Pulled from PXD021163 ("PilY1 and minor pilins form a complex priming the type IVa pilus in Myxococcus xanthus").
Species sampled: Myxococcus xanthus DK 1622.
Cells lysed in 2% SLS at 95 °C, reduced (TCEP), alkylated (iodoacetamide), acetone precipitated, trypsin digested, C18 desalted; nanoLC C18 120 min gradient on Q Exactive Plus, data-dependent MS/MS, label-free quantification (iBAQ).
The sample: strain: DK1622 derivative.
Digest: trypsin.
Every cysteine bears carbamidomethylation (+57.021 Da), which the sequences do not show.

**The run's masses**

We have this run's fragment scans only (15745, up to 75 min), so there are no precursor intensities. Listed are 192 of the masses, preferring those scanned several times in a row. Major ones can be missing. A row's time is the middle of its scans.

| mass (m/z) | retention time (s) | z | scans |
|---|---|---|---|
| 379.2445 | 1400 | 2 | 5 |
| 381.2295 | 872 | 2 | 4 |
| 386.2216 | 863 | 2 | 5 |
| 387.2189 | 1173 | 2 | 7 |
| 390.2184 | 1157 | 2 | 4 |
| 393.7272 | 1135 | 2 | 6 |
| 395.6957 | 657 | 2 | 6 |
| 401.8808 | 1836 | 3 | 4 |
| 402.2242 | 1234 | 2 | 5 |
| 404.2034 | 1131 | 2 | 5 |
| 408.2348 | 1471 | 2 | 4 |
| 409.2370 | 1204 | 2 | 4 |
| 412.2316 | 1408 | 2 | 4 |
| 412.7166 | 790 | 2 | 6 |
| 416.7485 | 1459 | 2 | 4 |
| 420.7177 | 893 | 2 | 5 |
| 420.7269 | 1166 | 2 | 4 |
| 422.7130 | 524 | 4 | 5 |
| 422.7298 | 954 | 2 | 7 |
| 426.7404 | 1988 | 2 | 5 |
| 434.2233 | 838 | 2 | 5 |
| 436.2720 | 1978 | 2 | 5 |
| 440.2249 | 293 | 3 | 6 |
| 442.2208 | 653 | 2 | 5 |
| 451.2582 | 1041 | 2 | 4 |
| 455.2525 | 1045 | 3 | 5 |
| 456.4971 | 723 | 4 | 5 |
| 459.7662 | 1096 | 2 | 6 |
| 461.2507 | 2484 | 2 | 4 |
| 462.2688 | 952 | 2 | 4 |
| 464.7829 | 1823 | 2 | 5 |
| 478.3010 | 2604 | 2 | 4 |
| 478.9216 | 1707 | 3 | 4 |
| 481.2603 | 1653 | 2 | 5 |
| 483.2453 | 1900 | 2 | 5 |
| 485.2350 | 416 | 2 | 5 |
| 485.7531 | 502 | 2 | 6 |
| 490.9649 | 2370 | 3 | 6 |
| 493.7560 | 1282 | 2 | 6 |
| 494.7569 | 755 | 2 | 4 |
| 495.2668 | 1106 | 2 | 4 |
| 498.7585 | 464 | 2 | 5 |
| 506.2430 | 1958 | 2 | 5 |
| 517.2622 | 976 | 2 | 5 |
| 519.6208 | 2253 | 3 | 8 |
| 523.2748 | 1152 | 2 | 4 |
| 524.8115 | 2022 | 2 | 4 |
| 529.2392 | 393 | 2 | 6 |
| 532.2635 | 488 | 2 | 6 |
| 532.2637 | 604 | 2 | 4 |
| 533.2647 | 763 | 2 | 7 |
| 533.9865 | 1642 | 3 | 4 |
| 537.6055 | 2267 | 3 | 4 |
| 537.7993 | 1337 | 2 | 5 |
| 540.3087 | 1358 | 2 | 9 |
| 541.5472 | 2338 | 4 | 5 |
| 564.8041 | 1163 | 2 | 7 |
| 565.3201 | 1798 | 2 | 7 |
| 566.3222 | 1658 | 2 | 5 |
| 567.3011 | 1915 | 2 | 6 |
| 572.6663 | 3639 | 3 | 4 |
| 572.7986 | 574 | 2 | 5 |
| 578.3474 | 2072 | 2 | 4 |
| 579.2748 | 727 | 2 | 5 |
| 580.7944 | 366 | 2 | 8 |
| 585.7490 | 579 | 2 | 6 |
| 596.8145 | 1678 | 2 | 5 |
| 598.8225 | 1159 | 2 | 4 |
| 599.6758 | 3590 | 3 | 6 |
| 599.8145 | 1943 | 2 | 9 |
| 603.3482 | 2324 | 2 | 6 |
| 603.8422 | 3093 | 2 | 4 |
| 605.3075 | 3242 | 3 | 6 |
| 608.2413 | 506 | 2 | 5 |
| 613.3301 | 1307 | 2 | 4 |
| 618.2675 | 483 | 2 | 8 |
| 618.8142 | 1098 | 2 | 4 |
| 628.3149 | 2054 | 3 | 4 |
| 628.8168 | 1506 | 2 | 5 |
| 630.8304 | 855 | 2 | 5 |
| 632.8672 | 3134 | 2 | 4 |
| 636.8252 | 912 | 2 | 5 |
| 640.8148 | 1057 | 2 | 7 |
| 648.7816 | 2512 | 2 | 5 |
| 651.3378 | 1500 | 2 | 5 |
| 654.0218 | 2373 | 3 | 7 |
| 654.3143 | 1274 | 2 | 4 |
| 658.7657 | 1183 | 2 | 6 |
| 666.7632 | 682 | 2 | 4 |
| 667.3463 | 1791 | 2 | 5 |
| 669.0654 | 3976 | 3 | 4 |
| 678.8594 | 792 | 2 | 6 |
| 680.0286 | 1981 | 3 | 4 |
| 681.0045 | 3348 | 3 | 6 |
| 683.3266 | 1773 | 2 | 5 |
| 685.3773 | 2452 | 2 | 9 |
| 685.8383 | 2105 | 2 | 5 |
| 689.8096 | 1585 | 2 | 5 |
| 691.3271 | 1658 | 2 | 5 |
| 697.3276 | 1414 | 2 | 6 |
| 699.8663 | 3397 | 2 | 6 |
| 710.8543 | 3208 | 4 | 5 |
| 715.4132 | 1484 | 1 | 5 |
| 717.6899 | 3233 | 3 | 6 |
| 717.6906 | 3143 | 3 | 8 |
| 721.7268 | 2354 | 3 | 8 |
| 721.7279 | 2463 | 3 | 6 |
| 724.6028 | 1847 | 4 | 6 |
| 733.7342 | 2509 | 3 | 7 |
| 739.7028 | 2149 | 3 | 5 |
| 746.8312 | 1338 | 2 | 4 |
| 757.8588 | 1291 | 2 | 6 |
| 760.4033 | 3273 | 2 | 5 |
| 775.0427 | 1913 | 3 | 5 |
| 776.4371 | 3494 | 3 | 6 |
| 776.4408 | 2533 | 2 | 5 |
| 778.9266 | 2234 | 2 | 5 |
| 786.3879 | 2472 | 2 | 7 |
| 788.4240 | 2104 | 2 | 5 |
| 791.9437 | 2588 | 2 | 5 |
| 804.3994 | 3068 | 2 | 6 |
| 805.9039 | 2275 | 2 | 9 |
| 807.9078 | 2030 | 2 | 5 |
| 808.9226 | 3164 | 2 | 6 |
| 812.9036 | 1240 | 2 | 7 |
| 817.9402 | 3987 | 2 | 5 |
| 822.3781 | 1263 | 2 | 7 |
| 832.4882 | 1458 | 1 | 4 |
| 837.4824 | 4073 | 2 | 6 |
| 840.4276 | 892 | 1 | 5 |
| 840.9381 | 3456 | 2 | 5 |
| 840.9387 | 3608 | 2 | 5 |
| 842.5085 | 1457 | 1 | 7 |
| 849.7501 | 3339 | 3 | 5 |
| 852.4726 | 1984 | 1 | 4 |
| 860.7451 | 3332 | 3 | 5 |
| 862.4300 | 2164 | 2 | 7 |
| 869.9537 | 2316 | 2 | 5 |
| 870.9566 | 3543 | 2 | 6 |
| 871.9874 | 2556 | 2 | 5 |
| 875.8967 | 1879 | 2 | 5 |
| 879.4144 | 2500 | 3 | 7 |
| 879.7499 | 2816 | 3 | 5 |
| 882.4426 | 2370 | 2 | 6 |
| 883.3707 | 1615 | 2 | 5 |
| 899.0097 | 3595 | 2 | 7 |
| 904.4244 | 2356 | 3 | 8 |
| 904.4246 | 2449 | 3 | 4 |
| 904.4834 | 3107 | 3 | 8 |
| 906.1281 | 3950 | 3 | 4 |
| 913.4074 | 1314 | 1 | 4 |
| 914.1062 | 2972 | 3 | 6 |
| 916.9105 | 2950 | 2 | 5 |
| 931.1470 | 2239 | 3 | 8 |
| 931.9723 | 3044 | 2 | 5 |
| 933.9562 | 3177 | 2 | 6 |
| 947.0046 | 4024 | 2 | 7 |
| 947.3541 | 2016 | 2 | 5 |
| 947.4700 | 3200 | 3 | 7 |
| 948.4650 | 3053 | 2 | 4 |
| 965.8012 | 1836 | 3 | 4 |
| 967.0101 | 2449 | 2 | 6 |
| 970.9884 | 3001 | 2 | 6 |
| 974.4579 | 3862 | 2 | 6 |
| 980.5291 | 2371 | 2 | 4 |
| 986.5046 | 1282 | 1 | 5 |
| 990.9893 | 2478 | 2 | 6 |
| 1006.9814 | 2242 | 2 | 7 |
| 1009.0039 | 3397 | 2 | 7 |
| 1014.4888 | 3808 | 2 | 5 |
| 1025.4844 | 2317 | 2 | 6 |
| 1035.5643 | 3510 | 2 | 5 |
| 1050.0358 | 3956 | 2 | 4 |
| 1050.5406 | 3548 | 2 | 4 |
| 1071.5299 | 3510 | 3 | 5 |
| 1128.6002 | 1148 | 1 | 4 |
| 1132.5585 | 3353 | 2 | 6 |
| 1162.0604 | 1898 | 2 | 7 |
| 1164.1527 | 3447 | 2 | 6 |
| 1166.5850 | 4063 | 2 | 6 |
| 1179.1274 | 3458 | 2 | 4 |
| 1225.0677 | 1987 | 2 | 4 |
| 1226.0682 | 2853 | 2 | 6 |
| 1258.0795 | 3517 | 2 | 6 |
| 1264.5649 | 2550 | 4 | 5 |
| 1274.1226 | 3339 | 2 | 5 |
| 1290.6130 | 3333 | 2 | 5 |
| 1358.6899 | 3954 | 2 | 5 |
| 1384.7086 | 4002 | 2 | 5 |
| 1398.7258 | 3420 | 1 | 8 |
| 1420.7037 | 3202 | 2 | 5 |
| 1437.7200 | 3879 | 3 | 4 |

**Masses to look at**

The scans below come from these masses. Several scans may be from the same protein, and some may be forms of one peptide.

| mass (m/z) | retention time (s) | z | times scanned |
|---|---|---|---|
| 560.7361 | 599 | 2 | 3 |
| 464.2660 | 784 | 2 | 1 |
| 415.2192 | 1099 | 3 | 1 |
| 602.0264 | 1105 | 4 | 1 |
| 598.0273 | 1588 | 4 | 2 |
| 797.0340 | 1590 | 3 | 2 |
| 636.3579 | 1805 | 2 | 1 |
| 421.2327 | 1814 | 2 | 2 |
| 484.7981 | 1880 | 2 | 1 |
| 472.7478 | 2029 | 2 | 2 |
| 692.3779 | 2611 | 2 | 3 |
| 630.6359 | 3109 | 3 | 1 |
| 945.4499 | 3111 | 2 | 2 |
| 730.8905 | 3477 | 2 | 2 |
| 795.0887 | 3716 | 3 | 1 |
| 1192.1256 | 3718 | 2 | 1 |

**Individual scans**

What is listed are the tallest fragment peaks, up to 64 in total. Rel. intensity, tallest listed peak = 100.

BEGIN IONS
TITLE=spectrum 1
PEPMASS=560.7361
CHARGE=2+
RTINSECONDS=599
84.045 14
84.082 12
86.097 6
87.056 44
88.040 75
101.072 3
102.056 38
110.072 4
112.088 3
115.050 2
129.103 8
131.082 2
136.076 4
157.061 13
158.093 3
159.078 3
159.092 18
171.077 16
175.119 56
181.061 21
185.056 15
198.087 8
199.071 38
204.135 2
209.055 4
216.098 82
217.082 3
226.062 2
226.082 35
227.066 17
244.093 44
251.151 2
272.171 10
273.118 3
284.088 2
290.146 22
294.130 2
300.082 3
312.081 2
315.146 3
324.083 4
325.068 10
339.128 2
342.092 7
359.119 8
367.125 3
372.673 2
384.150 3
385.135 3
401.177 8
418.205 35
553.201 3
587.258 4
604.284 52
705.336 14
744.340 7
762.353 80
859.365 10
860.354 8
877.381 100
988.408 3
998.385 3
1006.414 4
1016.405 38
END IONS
Assignments: 84.045: immonium E-H2O; 87.056: a_1; 88.040: immonium D; 101.072: immonium Q; 102.056: immonium E; 112.088: immonium R-NH3; 131.082: int GT-CO; 158.093: y_1-NH3; 159.078: int GT; 159.092: immonium W; 175.119: y_1; 216.098: a_2; 226.082: b_2-H2O; 227.066: b_2-NH3; 244.093: b_2; 273.118: y_2-NH3; 290.146: y_2; 294.130: y_4-NH3++; 315.146: int WQ; 342.092: b_3-NH3; 359.119: b_3; 372.673: y_6-H2O++; 401.177: y_3-NH3; 418.205: y_3; 587.258: y_4-NH3; 604.284: y_4; 705.336: y_5; 744.340: y_6-H2O; 762.353: y_6; 859.365: y_7-H2O; 860.354: y_7-NH3; 877.381: y_7; 988.408: y_8-H2O; 1006.414: y_8
Leading candidate: NEDGTWQDR
Confidence in the match: 0.99
Protein: Lipoprotein (MXAN_7023, Q1CWT7)

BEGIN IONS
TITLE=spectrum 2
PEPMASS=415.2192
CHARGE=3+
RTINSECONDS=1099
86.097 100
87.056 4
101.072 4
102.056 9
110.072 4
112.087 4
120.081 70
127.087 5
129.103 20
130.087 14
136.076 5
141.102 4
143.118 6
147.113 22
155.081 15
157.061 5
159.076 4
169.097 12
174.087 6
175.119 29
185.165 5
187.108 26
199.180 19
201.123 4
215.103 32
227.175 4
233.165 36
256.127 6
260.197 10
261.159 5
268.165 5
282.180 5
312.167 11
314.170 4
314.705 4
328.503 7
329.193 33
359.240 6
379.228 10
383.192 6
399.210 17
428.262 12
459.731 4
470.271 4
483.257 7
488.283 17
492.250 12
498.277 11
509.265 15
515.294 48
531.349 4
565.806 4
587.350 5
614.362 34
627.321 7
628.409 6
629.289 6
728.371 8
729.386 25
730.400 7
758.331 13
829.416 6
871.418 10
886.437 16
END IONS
Assignments: 86.097: immonium L/I; 102.056: immonium E; 110.072: immonium H; 112.087: immonium R-NH3; 120.081: immonium F; 175.119: y_1; 233.165: a_2; 256.127: int PGT; 261.159: b_2; 268.165: int LPG; 328.503: y_9+++; 399.210: y_3; 492.250: y_9++; 498.277: y_4; 627.321: y_5; 728.371: y_6; 829.416: y_7; 886.437: y_8
Leading candidate: FLPGTTEVSHR
Confidence in the match: 0.99
Protein: DUF2490 domain-containing protein (MXAN_0860, Q1DE02)

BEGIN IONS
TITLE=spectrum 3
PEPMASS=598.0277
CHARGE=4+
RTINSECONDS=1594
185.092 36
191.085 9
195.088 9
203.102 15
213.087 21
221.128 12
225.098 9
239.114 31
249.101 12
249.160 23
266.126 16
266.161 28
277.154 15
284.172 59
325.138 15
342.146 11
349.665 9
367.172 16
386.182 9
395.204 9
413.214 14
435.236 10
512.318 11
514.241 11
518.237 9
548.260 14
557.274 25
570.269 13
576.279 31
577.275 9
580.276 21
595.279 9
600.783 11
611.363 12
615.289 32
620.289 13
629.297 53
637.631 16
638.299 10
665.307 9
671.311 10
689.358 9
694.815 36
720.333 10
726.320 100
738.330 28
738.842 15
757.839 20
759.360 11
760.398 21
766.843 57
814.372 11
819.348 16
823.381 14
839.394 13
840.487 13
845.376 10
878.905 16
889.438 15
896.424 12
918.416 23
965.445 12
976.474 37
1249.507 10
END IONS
Assignments: 203.102: a_2; 213.087: b_2-H2O; 225.098: int SH; 239.114: int TH; 249.160: int LY-CO; 266.126: int HQ; 266.161: y_2-H2O; 277.154: int LY; 284.172: y_2; 367.172: int THQ; 386.182: int FTH; 395.204: y_3-H2O; 413.214: y_3; 514.241: int FTHQ; 548.260: y_9-H2O++; 557.274: y_9++; 576.279: y_4; 600.783: y_10++; 620.289: y_11-H2O++; 629.297: y_11++; 637.631: y_17+++; 671.311: y_18+++; 689.358: y_5; 694.815: y_12++; 720.333: y_19+++; 726.320: b_6-H2O; 738.330: y_13++; 757.839: y_14-H2O++; 760.398: y_6; 766.843: y_14++; 814.372: y_15-H2O++; 823.381: y_15++; 839.394: b_7-H2O; 878.905: y_16-NH3++; 889.438: y_7; 896.424: b_8-H2O; 976.474: y_8
Leading candidate: ETFTHQLGSMGSHSEALYEHK
Confidence in the match: 0.99
Protein: Lipoprotein (MXAN_7023, Q1CWT7)

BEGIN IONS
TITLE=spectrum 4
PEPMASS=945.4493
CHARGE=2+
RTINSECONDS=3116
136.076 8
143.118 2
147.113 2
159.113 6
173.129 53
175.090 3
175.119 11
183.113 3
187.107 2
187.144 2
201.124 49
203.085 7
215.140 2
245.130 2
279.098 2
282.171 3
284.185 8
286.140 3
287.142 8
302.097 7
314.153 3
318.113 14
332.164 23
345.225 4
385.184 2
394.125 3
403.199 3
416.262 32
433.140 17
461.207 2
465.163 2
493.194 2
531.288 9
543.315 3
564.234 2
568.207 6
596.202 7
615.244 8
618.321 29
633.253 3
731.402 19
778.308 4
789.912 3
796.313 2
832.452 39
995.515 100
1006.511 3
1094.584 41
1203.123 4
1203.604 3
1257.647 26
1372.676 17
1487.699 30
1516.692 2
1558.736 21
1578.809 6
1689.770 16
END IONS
Assignments: 136.076: immonium Y; 173.129: a_2; 175.090: int MA-CO; 175.119: y_1; 183.113: b_2-H2O; 187.144: int TI-CO; 201.124: b_2; 203.085: int MA; 215.140: int TI; 245.130: int IM; 279.098: int DY; 302.097: int ADD; 314.153: b_3-H2O; 318.113: int MAD; 332.164: b_3; 345.225: y_3; 394.125: int DDY; 403.199: b_4; 416.262: y_4; 433.140: int MADD; 465.163: int ADDY; 493.194: int DDYV; 531.288: y_5; 615.244: b_6-H2O; 618.321: y_6; 633.253: b_6; 731.402: y_7; 778.308: b_7-H2O; 796.313: b_7; 832.452: y_8; 995.515: y_9; 1094.584: y_10; 1257.647: y_11; 1372.676: y_12; 1487.699: y_13; 1558.736: y_14; 1689.770: y_15
Leading candidate: SIMADDYVYTISDAGLR
Confidence in the match: 0.99
Protein: Lipoprotein (MXAN_7023, Q1CWT7)

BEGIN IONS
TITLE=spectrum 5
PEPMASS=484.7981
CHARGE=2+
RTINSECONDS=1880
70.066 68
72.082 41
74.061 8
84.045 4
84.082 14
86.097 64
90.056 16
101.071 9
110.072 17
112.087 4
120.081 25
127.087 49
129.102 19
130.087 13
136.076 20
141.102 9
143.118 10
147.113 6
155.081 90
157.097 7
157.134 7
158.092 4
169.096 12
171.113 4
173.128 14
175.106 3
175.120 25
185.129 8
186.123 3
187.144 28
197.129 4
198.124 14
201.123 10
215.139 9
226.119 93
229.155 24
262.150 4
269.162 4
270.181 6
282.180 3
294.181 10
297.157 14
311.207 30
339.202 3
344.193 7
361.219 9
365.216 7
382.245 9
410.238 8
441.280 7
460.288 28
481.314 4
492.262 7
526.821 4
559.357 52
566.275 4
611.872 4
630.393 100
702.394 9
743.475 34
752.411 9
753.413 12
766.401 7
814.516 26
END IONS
Assignments: 70.066: immonium P; 72.082: immonium V; 86.097: immonium L/I; 112.087: immonium R-NH3; 127.087: a_2; 141.102: int PA-CO; 143.118: int AV-CO; 155.081: b_2; 157.134: int AL-CO; 158.092: y_1-NH3; 169.096: int PA; 171.113: int AV; 175.120: y_1; 185.129: int AL; 198.124: a_3; 226.119: b_3; 262.150: y_2; 270.181: int AVV; 282.180: int PAL; 311.207: a_4; 339.202: b_4; 344.193: y_3-NH3; 361.219: y_3; 382.245: a_5; 410.238: b_5; 460.288: y_4; 559.357: y_5; 630.393: y_6; 743.475: y_7; 814.516: y_8
Leading candidate: GPALAVVVSR
Confidence in the match: 0.99
Protein: Dipeptidyl-peptidase (MXAN_2498, Q1D9F6)

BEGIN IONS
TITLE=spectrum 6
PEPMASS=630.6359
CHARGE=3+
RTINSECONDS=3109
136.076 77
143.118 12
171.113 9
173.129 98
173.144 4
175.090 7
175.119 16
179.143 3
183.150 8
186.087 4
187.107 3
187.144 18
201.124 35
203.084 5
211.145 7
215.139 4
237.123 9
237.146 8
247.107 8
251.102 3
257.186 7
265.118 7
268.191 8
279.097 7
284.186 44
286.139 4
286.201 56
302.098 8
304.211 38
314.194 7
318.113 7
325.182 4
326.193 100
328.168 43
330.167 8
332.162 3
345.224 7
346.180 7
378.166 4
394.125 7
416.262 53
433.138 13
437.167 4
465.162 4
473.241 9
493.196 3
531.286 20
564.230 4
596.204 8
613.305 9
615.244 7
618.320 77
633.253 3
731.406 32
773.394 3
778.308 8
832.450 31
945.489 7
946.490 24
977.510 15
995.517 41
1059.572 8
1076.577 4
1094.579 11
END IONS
Same neutral mass as scan 4, at another charge and at about the same time. Recurring here: scan 4's y_3, y_4, y_5, y_6, y_7, y_8, y_9 and y_10.
Assignments: 136.076: immonium Y; 143.118: int GL-CO; 171.113: int GL; 173.129: a_2; 175.090: int MA-CO; 175.119: y_1; 187.144: int TI-CO; 201.124: b_2; 203.084: int MA; 215.139: int TI; 237.123: int YT-CO; 247.107: int YT-H2O; 251.102: int DY-CO; 265.118: int YT; 279.097: int DY; 302.098: int ADD; 318.113: int MAD; 332.162: b_3; 345.224: y_3; 378.166: int DYV; 394.125: int DDY; 416.262: y_4; 433.138: int MADD; 465.162: int ADDY; 493.196: int DDYV; 531.286: y_5; 615.244: b_6-H2O; 618.320: y_6; 633.253: b_6; 731.406: y_7; 778.308: b_7-H2O; 832.450: y_8; 977.510: y_9-H2O; 995.517: y_9; 1076.577: y_10-H2O; 1094.579: y_10
Leading candidate: SIMADDYVYTISDAGLR
Confidence in the match: 0.99
Protein: Lipoprotein (MXAN_7023, Q1CWT7)

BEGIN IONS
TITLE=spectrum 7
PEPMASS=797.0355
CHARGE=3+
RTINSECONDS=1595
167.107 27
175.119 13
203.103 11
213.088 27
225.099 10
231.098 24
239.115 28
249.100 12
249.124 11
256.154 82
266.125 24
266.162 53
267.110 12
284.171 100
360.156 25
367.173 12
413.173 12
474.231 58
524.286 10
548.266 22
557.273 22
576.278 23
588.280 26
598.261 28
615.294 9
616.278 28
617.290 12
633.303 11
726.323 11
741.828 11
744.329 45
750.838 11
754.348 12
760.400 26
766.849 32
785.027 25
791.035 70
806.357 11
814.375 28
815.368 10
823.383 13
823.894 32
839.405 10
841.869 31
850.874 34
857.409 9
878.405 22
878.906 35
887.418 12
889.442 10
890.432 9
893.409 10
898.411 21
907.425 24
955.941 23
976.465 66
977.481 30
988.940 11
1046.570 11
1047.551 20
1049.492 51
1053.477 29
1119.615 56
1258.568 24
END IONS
The same neutral mass as scan 3, in a different charge state and at about the same time. Shared peaks include that scan's y_2, y_4, y_6, y_7, y_8, y_9++, y_14++ and y_15++.
Assignments: 203.103: a_2; 213.088: b_2-H2O; 225.099: int SH; 231.098: b_2; 239.115: int TH; 249.100: int EH-H2O; 249.124: int TF; 266.125: int HQ; 266.162: y_2-H2O; 267.110: int EH; 284.171: y_2; 360.156: b_3-H2O; 367.173: int THQ; 548.266: y_9-H2O++; 557.273: y_9++; 576.278: y_4; 588.280: a_5; 598.261: b_5-H2O; 616.278: b_5; 726.323: b_6-H2O; 741.828: b_14-H2O++; 744.329: b_6; 750.838: b_14++; 760.400: y_6; 766.849: y_14++; 791.035: prec-H2O+++; 806.357: b_15-H2O++; 814.375: y_15-H2O++; 815.368: b_15++; 823.383: y_15++; 839.405: b_7-H2O; 841.869: b_16-H2O++; 850.874: b_16++; 857.409: b_7; 878.405: y_16-H2O++; 878.906: y_16-NH3++; 887.418: y_16++; 889.442: y_7; 898.411: b_17-H2O++; 907.425: b_17++; 955.941: y_17++; 976.465: y_8; 988.940: b_18++; 1053.477: b_19++; 1258.568: b_12-H2O
Leading candidate: ETFTHQLGSMGSHSEALYEHK
Confidence in the match: 0.99
Protein: Lipoprotein (MXAN_7023, Q1CWT7)

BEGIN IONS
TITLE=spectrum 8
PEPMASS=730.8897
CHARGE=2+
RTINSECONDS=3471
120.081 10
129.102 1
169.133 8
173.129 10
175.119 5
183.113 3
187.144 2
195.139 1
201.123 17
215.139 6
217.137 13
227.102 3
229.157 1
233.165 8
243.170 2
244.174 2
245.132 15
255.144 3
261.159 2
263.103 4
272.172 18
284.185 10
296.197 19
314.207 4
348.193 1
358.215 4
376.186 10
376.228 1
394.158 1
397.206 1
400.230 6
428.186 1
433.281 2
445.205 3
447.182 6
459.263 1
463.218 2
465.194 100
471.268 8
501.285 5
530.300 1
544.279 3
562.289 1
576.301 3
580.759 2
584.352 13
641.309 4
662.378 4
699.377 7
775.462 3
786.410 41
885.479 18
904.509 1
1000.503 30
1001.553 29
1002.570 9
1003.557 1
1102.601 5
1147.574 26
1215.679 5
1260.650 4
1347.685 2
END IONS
Assignments: 120.081: immonium F; 173.129: a_2; 175.119: y_1; 183.113: b_2-H2O; 201.123: b_2; 233.165: int LF-CO; 255.144: y_2-NH3; 261.159: int LF; 263.103: int FD; 272.172: y_2; 296.197: b_3-H2O; 314.207: b_3; 348.193: int SLF; 376.186: int LFD; 400.230: y_3; 463.218: int SLFD; 471.268: y_4; 576.301: b_5; 584.352: y_5; 699.377: y_6; 786.410: y_7; 885.479: y_8; 1000.503: y_9; 1147.574: y_10; 1260.650: y_11; 1347.685: y_12
Leading candidate: LSLFDVSDLAQPR
Confidence in the match: 0.99
Protein: Lipoprotein (MXAN_7023, Q1CWT7)

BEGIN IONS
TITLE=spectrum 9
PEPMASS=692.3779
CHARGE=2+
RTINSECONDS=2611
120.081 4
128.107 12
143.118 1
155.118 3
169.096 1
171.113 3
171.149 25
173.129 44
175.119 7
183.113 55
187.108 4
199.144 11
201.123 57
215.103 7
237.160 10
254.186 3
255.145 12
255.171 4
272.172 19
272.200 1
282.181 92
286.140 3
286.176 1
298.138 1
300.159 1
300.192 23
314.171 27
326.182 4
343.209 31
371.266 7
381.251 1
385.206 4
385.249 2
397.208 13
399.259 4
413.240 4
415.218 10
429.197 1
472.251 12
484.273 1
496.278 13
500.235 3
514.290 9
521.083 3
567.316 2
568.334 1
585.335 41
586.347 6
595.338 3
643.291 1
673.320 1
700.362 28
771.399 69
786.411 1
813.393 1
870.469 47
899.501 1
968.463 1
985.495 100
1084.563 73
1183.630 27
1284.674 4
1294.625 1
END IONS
Assignments: 143.118: int VA-CO; 169.096: int AP; 171.113: int VA; 171.149: int VV-CO; 173.129: a_2; 175.119: y_1; 183.113: b_2-H2O; 187.108: int VD-CO; 199.144: int VV; 201.123: b_2; 215.103: int VD; 255.145: y_2-NH3; 272.172: y_2; 272.200: a_3; 282.181: b_3-H2O; 286.140: int DVA; 298.138: int EAP; 300.192: b_3; 314.171: int VVD; 326.182: y_3-NH3; 343.209: y_3; 371.266: a_4; 381.251: b_4-H2O; 385.206: int VDVA; 399.259: b_4; 413.240: int VVDV; 415.218: int TVVD; 429.197: int ADLE; 472.251: y_4; 496.278: b_5-H2O; 514.290: b_5; 585.335: y_5; 700.362: y_6; 771.399: y_7; 870.469: y_8; 968.463: y_9-NH3; 985.495: y_9; 1084.563: y_10; 1183.630: y_11; 1284.674: y_12
Leading candidate: VTVVDVADLEAPR
Confidence in the match: 0.99
Protein: Lipoprotein (MXAN_7023, Q1CWT7)

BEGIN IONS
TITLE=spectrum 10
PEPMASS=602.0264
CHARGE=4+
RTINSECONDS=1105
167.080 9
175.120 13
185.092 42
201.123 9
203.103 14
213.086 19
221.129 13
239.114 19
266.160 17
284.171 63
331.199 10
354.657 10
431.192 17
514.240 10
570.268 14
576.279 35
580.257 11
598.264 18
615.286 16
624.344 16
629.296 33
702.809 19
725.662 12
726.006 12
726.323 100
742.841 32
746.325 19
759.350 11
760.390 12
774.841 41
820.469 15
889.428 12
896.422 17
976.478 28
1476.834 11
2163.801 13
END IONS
Against scan 7, this peptide measures about 15.99 Da heavier. The peaks in common include scan 7's y_2, y_4, y_6, y_7 and y_8. Shifted by that mass, divided by the ion's charge: that scan's y_14++ to 774.841.
Assignments: 203.103: a_2; 213.086: b_2-H2O; 239.114: int TH; 266.160: y_2-H2O; 284.171: y_2; 514.240: int FTHQ; 576.279: y_4; 598.264: b_5-H2O; 629.296: y_11++; 702.809: y_12++; 725.662: y_19+++; 726.323: b_6-H2O; 742.841: y_14-CH4SO++; 746.325: y_13++; 759.350: y_20+++; 760.390: y_6; 774.841: y_14++; 889.428: y_7; 896.422: b_8-H2O; 976.478: y_8
Leading candidate: ETFTHQLGSM[Oxidation]GSHSEALYEHK
Confidence in the match: 0.99
Protein: Lipoprotein (MXAN_7023, Q1CWT7)

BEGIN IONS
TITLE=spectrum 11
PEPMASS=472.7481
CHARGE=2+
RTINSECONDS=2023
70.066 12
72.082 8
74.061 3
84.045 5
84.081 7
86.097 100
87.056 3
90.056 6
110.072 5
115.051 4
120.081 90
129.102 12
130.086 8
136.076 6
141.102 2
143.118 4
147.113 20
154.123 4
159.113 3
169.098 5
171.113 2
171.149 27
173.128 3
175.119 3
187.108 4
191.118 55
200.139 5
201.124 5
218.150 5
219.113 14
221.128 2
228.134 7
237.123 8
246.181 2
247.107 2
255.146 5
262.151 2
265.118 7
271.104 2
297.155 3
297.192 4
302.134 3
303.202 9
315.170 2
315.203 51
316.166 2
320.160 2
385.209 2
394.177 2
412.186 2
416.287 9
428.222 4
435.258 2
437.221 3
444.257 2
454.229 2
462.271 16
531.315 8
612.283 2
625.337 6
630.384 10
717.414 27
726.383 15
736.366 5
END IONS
Assignments: 70.066: immonium P; 74.061: immonium T; 84.081: immonium K-NH3; 120.081: immonium F; 129.102: y_1-H2O; 130.086: y_1-NH3; 136.076: immonium Y; 141.102: int PA-CO; 147.113: y_1; 169.098: int PA; 191.118: a_2; 200.139: y_2-H2O; 201.124: y_2-NH3; 218.150: y_2; 219.113: b_2; 237.123: int TY-CO; 247.107: int TY-H2O; 265.118: int TY; 297.192: y_3-H2O; 315.203: y_3; 316.166: int FPA; 320.160: b_3; 394.177: int FTY-H2O; 412.186: int FTY; 428.222: y_7-H2O++; 462.271: y_4; 612.283: b_5-H2O; 625.337: y_5; 726.383: y_6
Leading candidate: AFTYFPAK
Confidence in the match: 0.99
Protein: Lipoprotein (MXAN_7023, Q1CWT7)
Likely interfering peptide: GGLSVDIGVK [z=2] - 115.051: b_2; 228.134: b_3; 246.181: y_2; 303.202: y_3; 416.287: y_4; 531.315: y_5; 630.384: y_6; 717.414: y_7

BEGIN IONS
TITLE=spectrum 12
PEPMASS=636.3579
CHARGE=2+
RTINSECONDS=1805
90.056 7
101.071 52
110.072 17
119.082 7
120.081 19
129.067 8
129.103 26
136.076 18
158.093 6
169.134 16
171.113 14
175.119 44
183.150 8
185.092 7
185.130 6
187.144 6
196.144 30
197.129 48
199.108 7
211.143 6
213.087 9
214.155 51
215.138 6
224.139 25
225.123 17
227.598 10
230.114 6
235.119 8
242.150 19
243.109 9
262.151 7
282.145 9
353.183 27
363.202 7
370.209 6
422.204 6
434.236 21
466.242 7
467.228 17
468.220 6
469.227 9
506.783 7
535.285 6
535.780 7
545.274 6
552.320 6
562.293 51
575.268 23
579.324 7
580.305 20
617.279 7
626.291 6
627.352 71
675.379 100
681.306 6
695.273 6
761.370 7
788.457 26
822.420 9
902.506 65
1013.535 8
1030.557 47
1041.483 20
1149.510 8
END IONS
Assignments: none
Leading candidate: none found

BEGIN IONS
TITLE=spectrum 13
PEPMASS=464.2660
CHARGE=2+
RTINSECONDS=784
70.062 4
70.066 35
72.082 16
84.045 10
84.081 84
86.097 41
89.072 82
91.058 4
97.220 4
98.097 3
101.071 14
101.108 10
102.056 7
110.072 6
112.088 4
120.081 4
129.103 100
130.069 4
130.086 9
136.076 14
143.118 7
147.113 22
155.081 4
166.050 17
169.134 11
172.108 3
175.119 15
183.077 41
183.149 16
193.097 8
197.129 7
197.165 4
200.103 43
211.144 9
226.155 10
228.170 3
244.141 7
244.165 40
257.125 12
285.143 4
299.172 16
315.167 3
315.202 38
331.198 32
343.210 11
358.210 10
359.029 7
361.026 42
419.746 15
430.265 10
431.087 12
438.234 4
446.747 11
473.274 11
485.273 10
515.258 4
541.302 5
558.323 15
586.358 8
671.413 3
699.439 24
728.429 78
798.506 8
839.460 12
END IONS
Assignments: 70.066: immonium P; 72.082: immonium V; 84.045: immonium Q-NH3; 84.081: immonium K-NH3; 86.097: immonium L/I; 101.071: immonium Q; 101.108: immonium K; 129.103: y_1-H2O; 130.086: y_1-NH3; 147.113: y_1; 172.108: a_2; 183.077: b_2-NH3; 200.103: b_2; 226.155: y_2-H2O; 244.165: y_2; 257.125: b_3; 299.172: int QGL; 315.167: int QVS; 331.198: y_3; 419.746: y_8-H2O++; 430.265: y_4; 541.302: y_5-NH3; 558.323: y_5; 671.413: y_6; 728.429: y_7; 839.460: y_8-NH3
Leading candidate: AQGLQVSPK
Confidence in the match: 0.99
Protein: Dipeptidyl-peptidase (MXAN_2498, Q1D9F6)

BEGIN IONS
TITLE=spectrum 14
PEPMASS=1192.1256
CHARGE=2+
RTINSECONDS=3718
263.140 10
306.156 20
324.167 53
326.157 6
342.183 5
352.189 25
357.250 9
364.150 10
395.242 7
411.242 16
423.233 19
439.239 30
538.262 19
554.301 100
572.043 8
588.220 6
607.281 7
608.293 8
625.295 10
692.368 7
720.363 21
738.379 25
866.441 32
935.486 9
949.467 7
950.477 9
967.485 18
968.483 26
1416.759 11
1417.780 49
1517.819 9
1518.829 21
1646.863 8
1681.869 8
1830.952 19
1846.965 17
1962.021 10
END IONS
Assignments: 306.156: b_3-H2O; 324.167: b_3; 342.183: y_3-H2O; 395.242: a_4; 423.233: b_4; 439.239: y_4-H2O; 538.262: b_5; 554.301: y_5; 607.281: b_6-H2O; 625.295: b_6; 720.363: b_7-H2O; 738.379: b_7; 866.441: b_8; 935.486: y_8; 949.467: b_9-H2O; 950.477: b_9-H2O iso1; 967.485: b_9; 1416.759: y_13; 1517.819: y_14
Leading candidate: VSHVDSLQTPLVTAPFHPPMLP
Confidence in the match: 0.90
Protein: Lipoprotein (MXAN_7023, Q1CWT7)

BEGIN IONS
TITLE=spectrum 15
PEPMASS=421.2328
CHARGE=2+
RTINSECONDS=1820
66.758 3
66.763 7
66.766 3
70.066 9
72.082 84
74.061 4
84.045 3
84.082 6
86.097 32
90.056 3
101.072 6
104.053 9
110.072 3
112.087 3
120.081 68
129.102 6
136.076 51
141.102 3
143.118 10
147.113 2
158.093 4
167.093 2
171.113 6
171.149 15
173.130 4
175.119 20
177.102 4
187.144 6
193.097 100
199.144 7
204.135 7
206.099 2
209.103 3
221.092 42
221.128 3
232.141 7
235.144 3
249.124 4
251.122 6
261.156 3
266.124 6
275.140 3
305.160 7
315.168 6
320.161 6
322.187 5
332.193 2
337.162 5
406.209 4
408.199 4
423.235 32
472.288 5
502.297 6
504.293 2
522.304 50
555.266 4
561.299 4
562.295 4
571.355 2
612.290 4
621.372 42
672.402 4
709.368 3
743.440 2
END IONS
Assignments: 72.082: immonium V; 74.061: immonium T; 112.087: immonium R-NH3; 120.081: immonium F; 136.076: immonium Y; 158.093: y_1-NH3; 171.149: int VV-CO; 175.119: y_1; 193.097: a_2; 199.144: int VV; 221.092: b_2; 221.128: int TF-CO; 249.124: int TF; 305.160: y_2-NH3; 320.161: b_3; 322.187: y_2; 406.209: y_3-NH3; 423.235: y_3; 504.293: y_4-H2O; 522.304: y_4; 621.372: y_5
Leading candidate: GYVVTFR
Confidence in the match: 0.99
Protein: Lipoprotein (MXAN_7023, Q1CWT7)

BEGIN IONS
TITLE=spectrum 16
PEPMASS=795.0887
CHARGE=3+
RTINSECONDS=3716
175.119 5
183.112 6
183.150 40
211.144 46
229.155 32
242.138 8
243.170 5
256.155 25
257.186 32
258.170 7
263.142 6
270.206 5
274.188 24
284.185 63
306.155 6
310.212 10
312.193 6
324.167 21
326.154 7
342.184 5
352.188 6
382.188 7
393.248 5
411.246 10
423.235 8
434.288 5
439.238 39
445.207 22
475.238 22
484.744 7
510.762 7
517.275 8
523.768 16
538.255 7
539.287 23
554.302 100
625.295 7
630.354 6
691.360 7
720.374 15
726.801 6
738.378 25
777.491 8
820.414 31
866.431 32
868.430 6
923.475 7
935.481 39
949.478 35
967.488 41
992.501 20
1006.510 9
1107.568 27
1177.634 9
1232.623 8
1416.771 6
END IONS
Same neutral mass as scan 14, in a different charge state and at about the same time. The peaks in common include scan 14's b_4, b_6, b_7, b_8, b_9, y_5, y_8 and y_13.
Assignments: 211.144: y_2-H2O; 229.155: y_2; 306.155: b_3-H2O; 310.212: int PLV; 312.193: int TPL; 324.167: b_3; 326.154: int PPM; 342.184: y_3-H2O; 382.188: int PFH; 423.235: b_4; 439.238: y_4-H2O; 475.238: b_9-H2O++; 523.768: b_10-H2O++; 554.302: y_5; 625.295: b_6; 691.360: y_6; 720.374: b_7-H2O; 738.378: b_7; 866.431: b_8; 935.481: y_8; 949.478: b_9-H2O; 967.488: b_9; 1006.510: y_9; 1107.568: y_10; 1416.771: y_13
Leading candidate: VSHVDSLQTPLVTAPFHPPMLP
Confidence in the match: 0.99
Protein: Lipoprotein (MXAN_7023, Q1CWT7)

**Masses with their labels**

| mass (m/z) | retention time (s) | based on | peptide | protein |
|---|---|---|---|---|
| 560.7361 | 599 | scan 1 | NEDGTWQDR | Lipoprotein (Q1CWT7) |
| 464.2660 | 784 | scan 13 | AQGLQVSPK | Dipeptidyl-peptidase (Q1D9F6) |
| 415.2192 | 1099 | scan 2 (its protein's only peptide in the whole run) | FLPGTTEVSHR | DUF2490 domain-containing protein (Q1DE02) (rests on one peptide) |
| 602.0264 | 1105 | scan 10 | ETFTHQLGSM[Oxidation]GSHSEALYEHK | Lipoprotein (Q1CWT7) |
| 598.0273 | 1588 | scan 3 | ETFTHQLGSMGSHSEALYEHK | Lipoprotein (Q1CWT7) |
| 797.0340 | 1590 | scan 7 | ETFTHQLGSMGSHSEALYEHK | Lipoprotein (Q1CWT7) |
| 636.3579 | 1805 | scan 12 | unknown | - |
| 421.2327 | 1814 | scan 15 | GYVVTFR | Lipoprotein (Q1CWT7) |
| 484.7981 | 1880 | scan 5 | GPALAVVVSR | Dipeptidyl-peptidase (Q1D9F6) |
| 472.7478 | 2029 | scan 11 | AFTYFPAK | Lipoprotein (Q1CWT7) |
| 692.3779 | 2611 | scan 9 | VTVVDVADLEAPR | Lipoprotein (Q1CWT7) |
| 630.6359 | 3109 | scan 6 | SIMADDYVYTISDAGLR | Lipoprotein (Q1CWT7) |
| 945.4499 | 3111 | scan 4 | SIMADDYVYTISDAGLR | Lipoprotein (Q1CWT7) |
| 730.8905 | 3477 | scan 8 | LSLFDVSDLAQPR | Lipoprotein (Q1CWT7) |
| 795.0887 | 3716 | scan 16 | VSHVDSLQTPLVTAPFHPPMLP | Lipoprotein (Q1CWT7) |
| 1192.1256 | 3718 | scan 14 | VSHVDSLQTPLVTAPFHPPMLP | Lipoprotein (Q1CWT7) |

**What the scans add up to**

- Scans 1, 3, 4, 6, 7, 8, 9, 10, 11, 14, 15 and 16: 8 peptides of Lipoprotein (MXAN_7023, Q1CWT7). These scans cover residues 240-252, 519-525, 572-580, 584-625 and 692-730 of its 730 residues.
- Scans 5 and 13: 2 peptides of Dipeptidyl-peptidase (MXAN_2498, Q1D9F6). These scans cover residues 37-45 and 399-408 of its 725 residues.